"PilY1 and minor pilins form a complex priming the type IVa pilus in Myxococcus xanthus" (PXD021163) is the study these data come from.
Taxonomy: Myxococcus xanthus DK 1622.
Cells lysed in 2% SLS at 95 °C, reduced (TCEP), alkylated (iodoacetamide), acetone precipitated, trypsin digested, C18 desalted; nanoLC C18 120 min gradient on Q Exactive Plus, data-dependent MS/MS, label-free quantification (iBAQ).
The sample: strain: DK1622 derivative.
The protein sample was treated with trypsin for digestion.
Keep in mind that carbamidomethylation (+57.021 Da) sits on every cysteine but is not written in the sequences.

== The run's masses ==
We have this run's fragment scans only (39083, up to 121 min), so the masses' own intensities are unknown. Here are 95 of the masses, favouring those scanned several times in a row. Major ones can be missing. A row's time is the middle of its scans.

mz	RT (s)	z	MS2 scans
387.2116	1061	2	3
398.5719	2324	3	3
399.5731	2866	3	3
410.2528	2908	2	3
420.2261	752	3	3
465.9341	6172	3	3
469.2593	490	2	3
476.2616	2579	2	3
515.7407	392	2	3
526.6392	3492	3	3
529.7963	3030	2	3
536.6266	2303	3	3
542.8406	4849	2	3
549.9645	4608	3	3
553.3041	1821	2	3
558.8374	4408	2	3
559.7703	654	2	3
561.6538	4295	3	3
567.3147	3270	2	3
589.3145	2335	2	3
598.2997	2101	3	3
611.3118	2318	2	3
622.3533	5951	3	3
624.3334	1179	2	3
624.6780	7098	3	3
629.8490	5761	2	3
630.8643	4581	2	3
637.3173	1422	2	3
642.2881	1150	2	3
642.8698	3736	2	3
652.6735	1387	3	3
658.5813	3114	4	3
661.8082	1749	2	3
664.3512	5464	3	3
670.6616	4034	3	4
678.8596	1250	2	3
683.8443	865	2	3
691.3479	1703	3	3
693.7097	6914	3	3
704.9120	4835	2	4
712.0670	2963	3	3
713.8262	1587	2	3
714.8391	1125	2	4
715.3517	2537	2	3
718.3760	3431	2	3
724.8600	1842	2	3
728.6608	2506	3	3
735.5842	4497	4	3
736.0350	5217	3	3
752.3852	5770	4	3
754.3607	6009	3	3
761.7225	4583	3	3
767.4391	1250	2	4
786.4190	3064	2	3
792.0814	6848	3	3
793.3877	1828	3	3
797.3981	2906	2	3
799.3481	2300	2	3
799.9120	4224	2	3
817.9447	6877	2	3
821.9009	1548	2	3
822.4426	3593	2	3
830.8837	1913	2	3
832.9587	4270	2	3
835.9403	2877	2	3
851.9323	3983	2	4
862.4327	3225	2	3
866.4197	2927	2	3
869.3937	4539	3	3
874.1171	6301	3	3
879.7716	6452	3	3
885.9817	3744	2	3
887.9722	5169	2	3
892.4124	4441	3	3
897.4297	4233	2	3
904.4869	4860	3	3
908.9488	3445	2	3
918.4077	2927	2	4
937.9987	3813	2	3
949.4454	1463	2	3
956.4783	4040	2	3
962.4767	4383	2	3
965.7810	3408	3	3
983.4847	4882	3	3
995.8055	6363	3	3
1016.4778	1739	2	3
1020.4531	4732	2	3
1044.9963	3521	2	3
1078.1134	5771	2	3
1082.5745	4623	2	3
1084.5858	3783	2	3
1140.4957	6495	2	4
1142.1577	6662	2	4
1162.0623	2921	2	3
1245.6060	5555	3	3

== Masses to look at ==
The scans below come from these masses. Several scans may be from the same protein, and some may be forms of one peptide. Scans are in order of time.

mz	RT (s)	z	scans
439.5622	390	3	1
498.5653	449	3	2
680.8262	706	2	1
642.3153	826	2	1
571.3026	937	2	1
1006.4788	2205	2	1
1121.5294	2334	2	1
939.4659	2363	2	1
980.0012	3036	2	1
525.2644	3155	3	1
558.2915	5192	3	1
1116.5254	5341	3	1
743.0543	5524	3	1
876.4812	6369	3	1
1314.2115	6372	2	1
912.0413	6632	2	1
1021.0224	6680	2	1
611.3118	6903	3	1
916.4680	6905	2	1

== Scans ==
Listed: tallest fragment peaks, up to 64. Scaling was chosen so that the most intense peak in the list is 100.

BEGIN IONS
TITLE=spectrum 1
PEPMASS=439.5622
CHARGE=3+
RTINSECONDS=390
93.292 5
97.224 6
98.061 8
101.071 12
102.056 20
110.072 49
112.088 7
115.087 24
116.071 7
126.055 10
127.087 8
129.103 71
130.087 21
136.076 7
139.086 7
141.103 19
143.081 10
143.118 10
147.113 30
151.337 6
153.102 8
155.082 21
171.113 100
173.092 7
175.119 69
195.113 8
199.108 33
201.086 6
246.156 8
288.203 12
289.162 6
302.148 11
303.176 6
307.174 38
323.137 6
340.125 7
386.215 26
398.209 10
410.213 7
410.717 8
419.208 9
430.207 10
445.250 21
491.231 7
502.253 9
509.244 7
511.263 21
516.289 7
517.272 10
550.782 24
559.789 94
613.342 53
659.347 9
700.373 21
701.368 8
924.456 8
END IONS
Proposed peptides:
1. TPPPSHSPAAAQR (almost certain, 99%)
From: Imelysin-like domain-containing protein (MXAN_2965, Q1D849)
Fragment assignments:
mz,ion
101.071,imm. Q
110.072,imm. H
112.088,imm. R-NH3
115.087,int AA-CO
143.081,int AA
171.113,a2
175.119,y1
195.113,int PP
199.108,b2
303.176,y2
307.174,y6++
410.213,y8-H2O++
445.250,y4
502.253,y10-H2O++
511.263,y10++
516.289,y5
550.782,y11-H2O++
559.789,y11++
613.342,y6
700.373,y7
924.456,y9

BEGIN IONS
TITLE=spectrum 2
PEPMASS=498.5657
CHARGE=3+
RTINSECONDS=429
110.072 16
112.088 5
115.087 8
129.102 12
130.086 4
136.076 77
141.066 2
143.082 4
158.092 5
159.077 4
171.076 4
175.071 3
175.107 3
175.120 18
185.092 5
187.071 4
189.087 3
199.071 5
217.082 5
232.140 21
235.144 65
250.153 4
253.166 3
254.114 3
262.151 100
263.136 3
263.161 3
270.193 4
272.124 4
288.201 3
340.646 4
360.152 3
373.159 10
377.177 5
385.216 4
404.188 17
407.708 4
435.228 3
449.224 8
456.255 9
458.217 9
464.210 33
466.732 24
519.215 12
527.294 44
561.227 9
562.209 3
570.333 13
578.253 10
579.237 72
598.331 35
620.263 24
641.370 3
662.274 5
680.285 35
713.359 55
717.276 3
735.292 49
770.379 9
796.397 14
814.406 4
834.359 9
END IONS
Proposed peptides: not identified
Seems to contain ions of: LRDAAADTTNSDSR (3+, m/z 498.24): y1 175.120, y2 262.151, b2 270.193, y3 377.177, b3 385.216, b4 456.255, y4 464.210, b5 527.294, y5 578.253, b6 598.331, b7 713.359, b8 814.406

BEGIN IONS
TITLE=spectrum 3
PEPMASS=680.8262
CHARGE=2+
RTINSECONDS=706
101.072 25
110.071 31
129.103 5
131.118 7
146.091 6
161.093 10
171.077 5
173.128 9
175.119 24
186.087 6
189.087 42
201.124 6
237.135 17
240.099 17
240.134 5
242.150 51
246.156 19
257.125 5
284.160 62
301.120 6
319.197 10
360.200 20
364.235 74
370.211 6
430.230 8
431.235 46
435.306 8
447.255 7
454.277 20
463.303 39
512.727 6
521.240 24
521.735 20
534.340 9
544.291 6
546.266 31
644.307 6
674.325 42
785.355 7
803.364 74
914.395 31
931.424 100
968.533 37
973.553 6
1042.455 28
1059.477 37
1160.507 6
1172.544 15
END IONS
Proposed peptides:
1. TSLQQEQDANAR (almost certain, 99%)
From: Zinc finger/thioredoxin putative domain-containing protein (MXAN_3468, Q1D6Q8)
Fragment assignments:
mz,ion
101.072,imm. Q
161.093,a2
171.077,b2-H2O
173.128,int SL-CO
175.119,y1
186.087,int AN
189.087,b2
201.124,int SL
242.150,int LQ
246.156,y2
257.125,int QQ
284.160,b3-H2O
360.200,y3
370.211,int LQQ
430.230,b4
431.235,y4
521.240,y9-H2O++
521.735,y9-NH3++
546.266,y5
674.325,y6
785.355,y7-H2O
803.364,y7
914.395,y8-NH3
931.424,y8
1042.455,y9-NH3
1059.477,y9

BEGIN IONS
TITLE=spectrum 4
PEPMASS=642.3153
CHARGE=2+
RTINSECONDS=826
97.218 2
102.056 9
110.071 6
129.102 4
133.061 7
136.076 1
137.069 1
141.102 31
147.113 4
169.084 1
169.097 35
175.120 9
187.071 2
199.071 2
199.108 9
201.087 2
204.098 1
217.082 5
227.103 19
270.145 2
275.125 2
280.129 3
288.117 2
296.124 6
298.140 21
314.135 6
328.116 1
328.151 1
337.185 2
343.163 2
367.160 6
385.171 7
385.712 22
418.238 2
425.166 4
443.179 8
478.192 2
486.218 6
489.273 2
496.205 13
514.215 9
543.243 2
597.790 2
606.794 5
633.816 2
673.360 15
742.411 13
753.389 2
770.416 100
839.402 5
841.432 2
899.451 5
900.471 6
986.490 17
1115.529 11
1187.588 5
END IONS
Proposed peptides:
1. APESEPPSAATAR (almost certain, 99%)
From: Zinc finger/thioredoxin putative domain-containing protein (MXAN_3468, Q1D6Q8)
Fragment assignments:
mz,ion
102.056,imm. E
141.102,a2
169.097,b2
175.120,y1
199.071,int ES-H2O
199.108,int PE-CO
217.082,int ES
227.103,int PE
270.145,a3
280.129,b3-H2O
296.124,int PES-H2O
298.140,b3
314.135,int PES
337.185,y7++
367.160,b4-H2O
385.171,b4
385.712,y8++
418.238,y4
443.179,int PESE
486.218,a5
489.273,y5
496.205,b5-H2O
514.215,b5
597.790,y12-H2O++
606.794,y12++
673.360,y7
753.389,y8-NH3
770.416,y8
899.451,y9
986.490,y10
1115.529,y11

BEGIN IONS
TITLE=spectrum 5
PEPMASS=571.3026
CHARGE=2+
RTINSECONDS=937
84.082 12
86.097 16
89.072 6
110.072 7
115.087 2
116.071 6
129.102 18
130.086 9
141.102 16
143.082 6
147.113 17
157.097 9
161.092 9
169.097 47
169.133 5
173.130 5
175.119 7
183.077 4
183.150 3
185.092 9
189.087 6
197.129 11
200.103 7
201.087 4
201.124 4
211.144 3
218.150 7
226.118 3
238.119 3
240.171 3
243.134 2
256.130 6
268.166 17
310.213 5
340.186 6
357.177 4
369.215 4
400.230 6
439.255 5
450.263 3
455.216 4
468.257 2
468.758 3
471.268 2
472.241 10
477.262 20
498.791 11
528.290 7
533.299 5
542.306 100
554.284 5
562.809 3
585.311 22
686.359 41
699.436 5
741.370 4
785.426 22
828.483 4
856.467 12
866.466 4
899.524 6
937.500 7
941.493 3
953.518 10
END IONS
Proposed peptides:
1. STPAVTGGAGPAR (almost certain, 99%)
From: Zinc finger/thioredoxin putative domain-containing protein (MXAN_3468, Q1D6Q8)
Fragment assignments:
mz,ion
161.092,a2
175.119,y1
189.087,b2
226.118,int AGP
268.166,int PAV
357.177,b4
369.215,int TPAV
400.230,y4
468.257,y11-H2O++
471.268,y5
477.262,y11++
528.290,y6
585.311,y7
686.359,y8
785.426,y9
856.467,y10
953.518,y11

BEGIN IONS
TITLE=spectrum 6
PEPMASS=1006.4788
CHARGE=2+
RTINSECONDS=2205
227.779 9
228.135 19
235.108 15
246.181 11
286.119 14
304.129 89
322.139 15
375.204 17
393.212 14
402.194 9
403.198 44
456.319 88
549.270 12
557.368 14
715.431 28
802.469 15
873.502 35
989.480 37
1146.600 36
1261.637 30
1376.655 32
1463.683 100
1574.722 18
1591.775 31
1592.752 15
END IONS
Proposed peptides:
1. FSSVQSDDGSEASGTTPIVK (almost certain, 99%)
From: Glycosyl transferase, group 1 (MXAN_2992, Q1D822)
Fragment assignments:
mz,ion
228.135,int VQ
235.108,b2
246.181,y2
304.129,b3-H2O
322.139,b3
403.198,b4-H2O
456.319,y4
549.270,b5
557.368,y5
715.431,y7
802.469,y8
873.502,y9
1146.600,y12
1261.637,y13
1376.655,y14
1463.683,y15
1574.722,y16-NH3

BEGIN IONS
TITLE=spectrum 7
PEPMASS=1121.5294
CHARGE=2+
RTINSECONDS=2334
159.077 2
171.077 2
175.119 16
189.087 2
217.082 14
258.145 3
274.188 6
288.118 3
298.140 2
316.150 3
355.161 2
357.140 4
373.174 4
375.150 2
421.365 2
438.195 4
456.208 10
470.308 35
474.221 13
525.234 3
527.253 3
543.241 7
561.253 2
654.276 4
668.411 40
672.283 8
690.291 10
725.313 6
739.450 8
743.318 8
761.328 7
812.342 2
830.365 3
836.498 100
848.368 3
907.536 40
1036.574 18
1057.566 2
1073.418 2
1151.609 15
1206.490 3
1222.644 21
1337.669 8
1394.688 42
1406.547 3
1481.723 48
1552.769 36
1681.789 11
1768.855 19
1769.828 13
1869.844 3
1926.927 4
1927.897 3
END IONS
Proposed peptides:
1. TDVGTSEASGDADEAPAPTPVVR (almost certain, 99%)
From: Glycosyl transferase, group 1 (MXAN_2992, Q1D822)
Fragment assignments:
mz,ion
159.077,int GT
175.119,y1
189.087,a2
217.082,b2
258.145,int VGT
274.188,y2
288.118,int SEA
298.140,b3-H2O
316.150,b3
355.161,b4-H2O
373.174,b4
375.150,int GTSE
456.208,b5-H2O
470.308,y4
474.221,b5
543.241,b6-H2O
561.253,b6
668.411,y6
672.283,b7-H2O
690.291,b7
739.450,y7
743.318,b8-H2O
761.328,b8
830.365,b9-H2O
836.498,y8
848.368,b9
907.536,y9
1036.574,y10
1151.609,y11
1206.490,b13
1222.644,y12
1337.669,y13
1394.688,y14
1406.547,b15
1481.723,y15
1552.769,y16
1681.789,y17
1768.855,y18
1926.927,y20

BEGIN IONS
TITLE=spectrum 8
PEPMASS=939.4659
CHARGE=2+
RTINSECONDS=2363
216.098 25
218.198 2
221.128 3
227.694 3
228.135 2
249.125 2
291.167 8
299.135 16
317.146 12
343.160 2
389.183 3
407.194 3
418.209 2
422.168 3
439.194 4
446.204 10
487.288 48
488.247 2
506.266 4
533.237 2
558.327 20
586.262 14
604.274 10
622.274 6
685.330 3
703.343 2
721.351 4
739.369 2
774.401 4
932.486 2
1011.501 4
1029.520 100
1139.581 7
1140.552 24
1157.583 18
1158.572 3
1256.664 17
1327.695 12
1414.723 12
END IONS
Proposed peptides:
1. SQTFSAVQPSASEAPVGSK (almost certain, 99%)
From: Zinc finger/thioredoxin putative domain-containing protein (MXAN_3468, Q1D6Q8)
Fragment assignments:
mz,ion
216.098,b2
221.128,int TF-CO
228.135,int VQ
249.125,int TF
291.167,y3
299.135,b3-H2O
317.146,b3
343.160,int PSAS
407.194,int TFSA
446.204,b4-H2O
487.288,y5
506.266,y11-H2O++
533.237,b5-H2O
558.327,y6
604.274,b6-H2O
703.343,b7-H2O
721.351,b7
774.401,y8
1011.501,y11-H2O
1029.520,y11
1139.581,y12-H2O
1140.552,y12-NH3
1157.583,y12
1256.664,y13
1327.695,y14
1414.723,y15

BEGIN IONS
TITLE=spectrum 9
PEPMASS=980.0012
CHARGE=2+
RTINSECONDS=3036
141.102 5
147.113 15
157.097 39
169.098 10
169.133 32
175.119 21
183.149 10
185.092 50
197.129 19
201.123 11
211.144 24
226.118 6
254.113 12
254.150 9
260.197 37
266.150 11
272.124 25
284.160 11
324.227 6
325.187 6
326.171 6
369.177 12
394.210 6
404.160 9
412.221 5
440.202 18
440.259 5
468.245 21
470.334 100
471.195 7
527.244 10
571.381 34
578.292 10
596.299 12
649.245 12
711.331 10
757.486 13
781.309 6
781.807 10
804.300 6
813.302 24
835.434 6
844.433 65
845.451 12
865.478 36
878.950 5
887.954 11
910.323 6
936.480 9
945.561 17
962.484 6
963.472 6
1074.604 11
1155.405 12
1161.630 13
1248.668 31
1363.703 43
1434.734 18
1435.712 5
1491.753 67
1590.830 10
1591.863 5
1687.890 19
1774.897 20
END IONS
Proposed peptides:
1. SPSPVGADSSETSSVTPIIK (almost certain, 99%)
From: Glycosyl transferase, group 1 (MXAN_2992, Q1D822)
Fragment assignments:
mz,ion
147.113,y1
157.097,a2
169.133,int PV-CO
183.149,int PI-CO
185.092,b2
197.129,int PV
201.123,int VT
211.144,int PI
254.113,b3-H2O
254.150,int PVG
260.197,y2
266.150,int SPV-H2O
272.124,b3
284.160,int SPV
324.227,int PII
325.187,int PVGA
369.177,b4
468.245,b5
470.334,y4
527.244,int PVGADS
571.381,y5
578.292,b7-H2O
596.299,b7
711.331,b8
757.486,y7
835.434,y17-H2O++
844.433,y17++
878.950,y18-H2O++
887.954,y18++
936.480,y19++
945.561,y9
1074.604,y10
1161.630,y11
1248.668,y12
1363.703,y13
1434.734,y14
1491.753,y15
1590.830,y16
1687.890,y17
1774.897,y18

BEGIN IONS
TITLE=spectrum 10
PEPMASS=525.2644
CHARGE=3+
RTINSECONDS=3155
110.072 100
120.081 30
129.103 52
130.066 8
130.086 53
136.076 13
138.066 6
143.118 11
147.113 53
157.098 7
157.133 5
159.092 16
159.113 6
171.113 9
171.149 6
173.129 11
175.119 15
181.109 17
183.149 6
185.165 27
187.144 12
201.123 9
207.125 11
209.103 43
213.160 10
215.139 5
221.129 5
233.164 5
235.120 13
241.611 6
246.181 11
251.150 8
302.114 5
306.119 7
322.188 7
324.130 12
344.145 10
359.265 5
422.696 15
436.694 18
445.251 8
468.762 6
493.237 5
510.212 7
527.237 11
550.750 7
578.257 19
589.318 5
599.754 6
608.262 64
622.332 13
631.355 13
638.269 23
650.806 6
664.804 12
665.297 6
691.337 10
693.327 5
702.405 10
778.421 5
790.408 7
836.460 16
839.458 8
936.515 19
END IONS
Proposed peptides:
1. HADWQPHLDDLVK (almost certain, 99%)
From: Glycosyl transferase, group 1 (MXAN_2992, Q1D822)
Fragment assignments:
mz,ion
110.072,imm. H
129.103,y1-H2O
130.086,y1-NH3
147.113,y1
159.092,imm. W
181.109,a2
185.165,int LV-CO
207.125,int PH-CO
209.103,b2
213.160,int LV
235.120,int PH
246.181,y2
251.150,int HL
302.114,int DW
306.119,b3-H2O
324.130,b3
344.145,int LDD
359.265,y3
436.694,b7++
468.762,y8++
493.237,b8++
510.212,b4
550.750,b9++
578.257,int PHLDD
589.318,y5
599.754,b10-NH3++
608.262,b10++
638.269,b5
664.804,b11++
691.337,int PHLDDL
702.405,y6
839.458,y7
936.515,y8

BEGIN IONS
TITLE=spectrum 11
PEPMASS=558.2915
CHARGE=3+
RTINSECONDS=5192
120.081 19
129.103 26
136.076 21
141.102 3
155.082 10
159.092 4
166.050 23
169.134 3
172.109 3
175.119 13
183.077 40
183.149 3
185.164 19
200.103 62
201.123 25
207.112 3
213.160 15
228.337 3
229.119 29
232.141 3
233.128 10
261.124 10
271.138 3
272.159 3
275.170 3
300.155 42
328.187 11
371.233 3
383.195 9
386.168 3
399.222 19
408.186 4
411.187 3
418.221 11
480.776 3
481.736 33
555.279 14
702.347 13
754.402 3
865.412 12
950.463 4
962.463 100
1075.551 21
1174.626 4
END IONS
Proposed peptides:
1. AQADIVLPYFHWGR (almost certain, 99%)
From: Polyglutamate synthase CapA (MXAN_4905, Q1D2R1)
Fragment assignments:
mz,ion
120.081,imm. F
136.076,imm. Y
159.092,imm. W
172.109,a2
175.119,y1
183.077,b2-NH3
185.164,int IV-CO
200.103,b2
201.123,int DI-CO
213.160,int IV
229.119,int DI
232.141,y2
233.128,int PY-CO
261.124,int PY
271.138,b3
300.155,int ADI
328.187,int DIV
386.168,b4
399.222,int ADIV
418.221,y3
481.736,y7++
555.279,y4
702.347,y5
865.412,y6
962.463,y7
1075.551,y8
1174.626,y9

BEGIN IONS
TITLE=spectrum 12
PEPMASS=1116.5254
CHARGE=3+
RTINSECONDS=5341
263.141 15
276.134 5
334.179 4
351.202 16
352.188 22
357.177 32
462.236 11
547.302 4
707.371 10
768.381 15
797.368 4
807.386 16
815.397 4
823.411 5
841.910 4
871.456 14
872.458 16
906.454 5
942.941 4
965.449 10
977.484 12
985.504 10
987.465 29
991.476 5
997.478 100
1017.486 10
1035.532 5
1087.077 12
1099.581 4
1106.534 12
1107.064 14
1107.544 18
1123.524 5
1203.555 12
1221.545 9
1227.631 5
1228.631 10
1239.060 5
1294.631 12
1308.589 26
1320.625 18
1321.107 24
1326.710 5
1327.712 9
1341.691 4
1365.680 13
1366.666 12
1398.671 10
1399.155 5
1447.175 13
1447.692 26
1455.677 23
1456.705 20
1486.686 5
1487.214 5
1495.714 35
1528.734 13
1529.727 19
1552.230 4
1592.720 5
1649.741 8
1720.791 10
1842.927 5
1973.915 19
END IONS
Proposed peptides:
1. NIEPPGVYATETTPGVAGHFSDEAVMEQMLR selected as M+1 (almost certain, 99%)
From: Polyglutamate synthase CapA (MXAN_4905, Q1D2R1)
Fragment assignments:
mz,ion
334.179,int VYA
351.202,int PPGV
357.177,b3
547.302,y4
707.371,b7
807.386,y6
906.454,y7
977.484,y8
987.465,y18++
997.478,y28+++
1106.534,y9
1107.544,y9 iso1
1203.555,y22++
1221.545,y10
1239.060,y23++
1308.589,y11
1320.625,y24++
1398.671,y26++
1447.175,y27++
1455.677,y12
1486.686,y28-H2O++
1487.214,y28-NH3++
1495.714,y28++
1592.720,y13
1649.741,y14
1720.791,y15
1973.915,y18

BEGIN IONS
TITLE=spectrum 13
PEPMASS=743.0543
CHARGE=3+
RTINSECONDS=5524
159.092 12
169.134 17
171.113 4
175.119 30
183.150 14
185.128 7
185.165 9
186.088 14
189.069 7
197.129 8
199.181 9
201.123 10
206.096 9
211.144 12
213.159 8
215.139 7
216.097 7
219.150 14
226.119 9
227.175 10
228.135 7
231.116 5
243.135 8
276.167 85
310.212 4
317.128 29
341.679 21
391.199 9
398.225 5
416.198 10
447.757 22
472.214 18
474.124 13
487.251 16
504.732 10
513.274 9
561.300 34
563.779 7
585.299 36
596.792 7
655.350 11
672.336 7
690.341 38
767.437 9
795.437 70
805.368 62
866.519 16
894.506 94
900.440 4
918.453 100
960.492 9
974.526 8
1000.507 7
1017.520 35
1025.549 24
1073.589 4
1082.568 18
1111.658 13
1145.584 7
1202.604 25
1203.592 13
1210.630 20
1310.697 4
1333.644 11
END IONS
Proposed peptides:
1. AREDLPLVMGQVLDEGLDTR (almost certain, 99%)
From: Glycosyl transferase, group 1 (MXAN_2992, Q1D822)
Fragment assignments:
mz,ion
171.113,int GL
175.119,y1
183.150,int LP-CO
185.165,int LV-CO
186.088,int GQ
189.069,int MG
211.144,int LP
213.159,int LV
228.135,int QV
231.116,int VM
276.167,y2
310.212,int PLV
317.128,int MGQ
341.679,b6++
391.199,y3
398.225,b7++
416.198,int VMGQ
447.757,b8++
472.214,b4
487.251,y4-NH3
513.274,b9++
561.300,y5
585.299,b5
655.350,b12++
672.336,y6-H2O
690.341,y6
795.437,b7
805.368,y7
894.506,b8
900.440,y8-H2O
918.453,y8
1000.507,y18++
1017.520,y9
1025.549,b9
1082.568,b10
1145.584,y10
1202.604,y11
1210.630,b11
1333.644,y12

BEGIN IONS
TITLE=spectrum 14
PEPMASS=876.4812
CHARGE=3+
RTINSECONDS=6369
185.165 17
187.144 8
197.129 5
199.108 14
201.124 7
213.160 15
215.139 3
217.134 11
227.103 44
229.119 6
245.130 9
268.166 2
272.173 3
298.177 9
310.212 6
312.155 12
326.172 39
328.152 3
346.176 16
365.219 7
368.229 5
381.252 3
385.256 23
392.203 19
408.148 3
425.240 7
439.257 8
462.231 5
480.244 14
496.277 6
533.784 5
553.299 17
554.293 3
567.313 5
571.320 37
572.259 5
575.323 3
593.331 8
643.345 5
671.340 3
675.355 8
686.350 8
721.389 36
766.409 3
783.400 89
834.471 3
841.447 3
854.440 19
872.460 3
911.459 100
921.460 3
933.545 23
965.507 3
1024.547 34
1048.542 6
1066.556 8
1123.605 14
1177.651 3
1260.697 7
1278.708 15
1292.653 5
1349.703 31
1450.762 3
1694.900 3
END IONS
Proposed peptides:
1. VLPAPVDLQPFTPEVLGAPDGEPLR (highly likely, 90%)
From: Glycosyl transferase, group 1 (MXAN_2992, Q1D822)
Fragment assignments:
mz,ion
185.165,a2
197.129,int PV
199.108,int TP
201.124,int DL-CO
213.160,b2
217.134,int PF-CO
227.103,int PE
229.119,int DL
245.130,int PF
268.166,int APV
310.212,b3
312.155,int PVD
326.172,int PEV
328.152,int TPE
346.176,int PFT
365.219,int PAPV
368.229,y3-NH3
381.252,b4
385.256,y3
392.203,y7++
425.240,int PVDL
439.257,int PEVL
480.244,int PAPVD
496.277,int PEVLG
553.299,y5-H2O
554.293,y5-NH3
567.313,int PEVLGA
571.320,y5
593.331,int PAPVDL
671.340,int PFTPEV
675.355,y13++
686.350,y6
783.400,y7
854.440,y8
911.459,y9
933.545,b9
1024.547,y10
1066.556,y20-H2O++
1123.605,y11
1177.651,b11
1260.697,b12-H2O
1278.708,b12
1349.703,y13
1450.762,y14
1694.900,y16

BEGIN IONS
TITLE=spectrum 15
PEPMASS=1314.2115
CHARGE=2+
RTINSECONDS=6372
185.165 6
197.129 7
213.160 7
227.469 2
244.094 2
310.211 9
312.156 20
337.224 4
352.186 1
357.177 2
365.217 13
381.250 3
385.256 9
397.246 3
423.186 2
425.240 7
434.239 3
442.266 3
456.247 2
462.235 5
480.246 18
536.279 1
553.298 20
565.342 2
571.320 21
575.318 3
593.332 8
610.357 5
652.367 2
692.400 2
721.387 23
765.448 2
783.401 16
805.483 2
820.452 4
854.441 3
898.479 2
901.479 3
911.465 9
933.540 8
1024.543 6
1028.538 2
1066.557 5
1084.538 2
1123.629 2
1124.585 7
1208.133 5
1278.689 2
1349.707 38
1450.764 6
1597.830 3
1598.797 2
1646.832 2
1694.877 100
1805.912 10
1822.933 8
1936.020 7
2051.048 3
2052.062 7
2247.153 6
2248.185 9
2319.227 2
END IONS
Same neutral mass as scan 14, in a different charge state and at about the same time. The peaks in common include scan 14's y5, y7, y8, y9, y10, y13, y14 and y16.
Proposed peptides:
1. VLPAPVDLQPFTPEVLGAPDGEPLR (almost certain, 99%)
From: Glycosyl transferase, group 1 (MXAN_2992, Q1D822)
Fragment assignments:
mz,ion
185.165,a2
197.129,int PV
213.160,b2
310.211,b3
312.156,int PVD
357.177,int DLQ
365.217,int PAPV
381.250,b4
385.256,y3
425.240,int PVDL
456.247,int VDLQ
480.246,int PAPVD
553.298,int PVDLQ
571.320,y5
593.332,int PAPVDL
692.400,b7
783.401,y7
805.483,b8
854.441,y8
911.465,y9
933.540,b9
1024.543,y10
1066.557,y20-H2O++
1208.133,y23++
1349.707,y13
1450.764,y14
1597.830,y15
1694.877,y16
1805.912,y17-NH3
1822.933,y17
1936.020,y18
2051.048,y19
2247.153,y21

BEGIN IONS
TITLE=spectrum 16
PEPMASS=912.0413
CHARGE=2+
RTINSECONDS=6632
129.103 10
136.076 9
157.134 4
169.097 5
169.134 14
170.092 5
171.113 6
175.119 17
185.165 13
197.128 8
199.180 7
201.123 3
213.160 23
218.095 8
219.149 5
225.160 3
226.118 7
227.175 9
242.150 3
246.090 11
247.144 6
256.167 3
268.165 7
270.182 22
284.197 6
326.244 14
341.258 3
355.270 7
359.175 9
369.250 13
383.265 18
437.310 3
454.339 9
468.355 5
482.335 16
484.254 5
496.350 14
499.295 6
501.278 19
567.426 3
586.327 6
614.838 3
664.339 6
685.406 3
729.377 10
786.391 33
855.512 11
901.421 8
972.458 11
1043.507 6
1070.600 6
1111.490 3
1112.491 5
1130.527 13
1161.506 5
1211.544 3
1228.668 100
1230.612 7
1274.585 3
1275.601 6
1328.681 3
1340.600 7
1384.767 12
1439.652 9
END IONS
Proposed peptides:
1. VLLLGVPFEGIVSPVQR (almost certain, 99%)
From: N-acetylmuramoyl-L-alanine amidase (MXAN_2814, Q1D8J2)
Fragment assignments:
mz,ion
175.119,y1
185.165,a2
213.160,b2
270.182,int LGV
284.197,int LLG
326.244,b3
383.265,int LLGV
468.355,a5
496.350,b5
499.295,y4
586.327,y5
614.838,y11++
685.406,y6
855.512,y8
1228.668,y11
1384.767,y13

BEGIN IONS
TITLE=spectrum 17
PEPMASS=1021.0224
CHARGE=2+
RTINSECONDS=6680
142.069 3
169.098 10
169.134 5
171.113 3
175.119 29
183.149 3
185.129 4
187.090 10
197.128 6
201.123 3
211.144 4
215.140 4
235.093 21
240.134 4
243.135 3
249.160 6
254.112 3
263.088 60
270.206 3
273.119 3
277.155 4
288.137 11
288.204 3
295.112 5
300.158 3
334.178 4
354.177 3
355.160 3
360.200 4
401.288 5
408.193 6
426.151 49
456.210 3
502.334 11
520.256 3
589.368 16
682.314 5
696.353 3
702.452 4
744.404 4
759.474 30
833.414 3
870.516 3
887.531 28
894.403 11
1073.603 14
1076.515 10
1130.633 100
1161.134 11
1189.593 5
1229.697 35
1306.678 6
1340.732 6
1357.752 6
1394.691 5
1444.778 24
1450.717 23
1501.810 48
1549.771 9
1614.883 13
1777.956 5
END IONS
Proposed peptides:
1. MMYLGSQVGWQGLSTLLR selected as M+1 (almost certain, 99%)
From: Glycosyl transferase, group 1 (MXAN_2992, Q1D822)
Fragment assignments:
mz,ion
171.113,int LG
175.119,y1
197.128,int TL-H2O
201.123,int LS
215.140,int TL
235.093,a2
249.160,int YL-CO
263.088,b2
273.119,int GSQ
277.155,int YL
288.204,y2
295.112,int MY
334.178,int YLG
401.288,y3
408.193,int MYL
426.151,b3
502.334,y4
589.368,y5
702.452,y6
759.474,y7
887.531,y8
1073.603,y9
1130.633,y10
1229.697,y11
1340.732,y12-NH3
1357.752,y12
1444.778,y13
1501.810,y14
1614.883,y15
1777.956,y16

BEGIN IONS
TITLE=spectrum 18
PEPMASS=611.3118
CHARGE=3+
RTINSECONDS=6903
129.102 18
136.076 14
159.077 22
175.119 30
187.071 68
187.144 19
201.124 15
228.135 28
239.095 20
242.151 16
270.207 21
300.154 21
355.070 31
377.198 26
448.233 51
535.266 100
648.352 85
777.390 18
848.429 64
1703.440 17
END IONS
Proposed peptides:
1. DALATLEAAQAELSAAMR (almost certain, 99%)
From: Imelysin-like domain-containing protein (MXAN_2965, Q1D849)
Fragment assignments:
mz,ion
159.077,a2
175.119,y1
187.071,b2
201.124,int LS
300.154,b3
377.198,y3
448.233,y4
535.266,y5
648.352,y6
777.390,y7
848.429,y8

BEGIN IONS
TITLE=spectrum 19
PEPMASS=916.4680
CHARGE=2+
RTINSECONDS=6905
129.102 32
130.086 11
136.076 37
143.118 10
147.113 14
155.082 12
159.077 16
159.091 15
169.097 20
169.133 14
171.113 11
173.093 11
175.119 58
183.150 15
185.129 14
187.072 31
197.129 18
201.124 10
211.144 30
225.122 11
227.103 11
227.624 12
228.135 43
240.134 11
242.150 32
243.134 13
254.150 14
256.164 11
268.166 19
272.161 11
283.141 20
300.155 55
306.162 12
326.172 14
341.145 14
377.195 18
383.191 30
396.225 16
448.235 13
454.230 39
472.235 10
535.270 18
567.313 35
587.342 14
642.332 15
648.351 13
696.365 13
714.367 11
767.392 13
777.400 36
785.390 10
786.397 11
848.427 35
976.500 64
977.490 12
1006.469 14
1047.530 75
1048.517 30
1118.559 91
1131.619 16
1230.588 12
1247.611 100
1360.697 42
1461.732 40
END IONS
Same neutral mass as scan 18, at another charge and at about the same time. Recurring here: scan 18's b3, y1, y3, y4, y5, y6, y7 and y8.
Proposed peptides:
1. DALATLEAAQAELSAAMR (almost certain, 99%)
From: Imelysin-like domain-containing protein (MXAN_2965, Q1D849)
Fragment assignments:
mz,ion
155.082,int AT-H2O
159.077,a2
173.093,int AT
175.119,y1
185.129,int AL
187.072,b2
201.124,int LS
225.122,int LE-H2O
243.134,int LE
256.164,int ALA
272.161,a3
300.155,b3
306.162,y2
377.195,y3
448.235,y4
454.230,b5-H2O
472.235,b5
535.270,y5
567.313,b6-H2O
648.351,y6
696.365,b7-H2O
714.367,b7
767.392,b8-H2O
777.400,y7
785.390,b8
786.397,b8 iso1
848.427,y8
976.500,y9
1047.530,y10
1118.559,y11
1230.588,y12-NH3
1247.611,y12
1360.697,y13
1461.732,y14

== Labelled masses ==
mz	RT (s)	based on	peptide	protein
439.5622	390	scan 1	TPPPSHSPAAAQR	Imelysin-like domain-containing protein (Q1D849)
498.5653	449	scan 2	no label	-
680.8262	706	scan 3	TSLQQEQDANAR	Zinc finger/thioredoxin putative domain-containing protein (Q1D6Q8)
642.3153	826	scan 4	APESEPPSAATAR	Zinc finger/thioredoxin putative domain-containing protein (Q1D6Q8)
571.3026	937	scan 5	STPAVTGGAGPAR	Zinc finger/thioredoxin putative domain-containing protein (Q1D6Q8)
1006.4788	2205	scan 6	FSSVQSDDGSEASGTTPIVK	Glycosyl transferase, group 1 (Q1D822)
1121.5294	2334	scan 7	TDVGTSEASGDADEAPAPTPVVR	Glycosyl transferase, group 1 (Q1D822)
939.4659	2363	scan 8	SQTFSAVQPSASEAPVGSK	Zinc finger/thioredoxin putative domain-containing protein (Q1D6Q8)
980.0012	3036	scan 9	SPSPVGADSSETSSVTPIIK	Glycosyl transferase, group 1 (Q1D822)
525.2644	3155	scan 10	HADWQPHLDDLVK	Glycosyl transferase, group 1 (Q1D822)
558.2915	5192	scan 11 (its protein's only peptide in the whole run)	AQADIVLPYFHWGR	Polyglutamate synthase CapA (Q1D2R1) (rests on one peptide)
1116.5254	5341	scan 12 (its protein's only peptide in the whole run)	NIEPPGVYATETTPGVAGHFSDEAVMEQMLR selected as M+1	Polyglutamate synthase CapA (Q1D2R1) (rests on one peptide)
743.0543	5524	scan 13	AREDLPLVMGQVLDEGLDTR	Glycosyl transferase, group 1 (Q1D822)
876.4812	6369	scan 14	VLPAPVDLQPFTPEVLGAPDGEPLR	Glycosyl transferase, group 1 (Q1D822)
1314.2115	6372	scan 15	VLPAPVDLQPFTPEVLGAPDGEPLR	Glycosyl transferase, group 1 (Q1D822)
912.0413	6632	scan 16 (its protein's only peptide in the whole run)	VLLLGVPFEGIVSPVQR	N-acetylmuramoyl-L-alanine amidase (Q1D8J2) (rests on one peptide)
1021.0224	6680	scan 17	MMYLGSQVGWQGLSTLLR selected as M+1	Glycosyl transferase, group 1 (Q1D822)
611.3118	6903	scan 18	DALATLEAAQAELSAAMR	Imelysin-like domain-containing protein (Q1D849)
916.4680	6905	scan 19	DALATLEAAQAELSAAMR	Imelysin-like domain-containing protein (Q1D849)

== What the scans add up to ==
- Scans 1, 18 and 19: 2 peptides of Imelysin-like domain-containing protein (MXAN_2965, Q1D849). These scans cover residues 103-115 and 213-230 of its 407 residues.
- Scans 3, 4, 5 and 8: 4 peptides of Zinc finger/thioredoxin putative domain-containing protein (MXAN_3468, Q1D6Q8). These scans cover residues 48-60, 345-363, 608-619 and 645-657 of its 777 residues.
- Scans 6, 7, 9, 10, 13, 14, 15 and 17: 7 peptides of Glycosyl transferase, group 1 (MXAN_2992, Q1D822). These scans cover residues 141-183, 203-215, 411-430, 557-576, 638-657 and 665-687 of its 1030 residues.
- Scans 11 and 12: 2 peptides of Polyglutamate synthase CapA (MXAN_4905, Q1D2R1). These scans cover residues 212-242 and 250-263 of its 405 residues.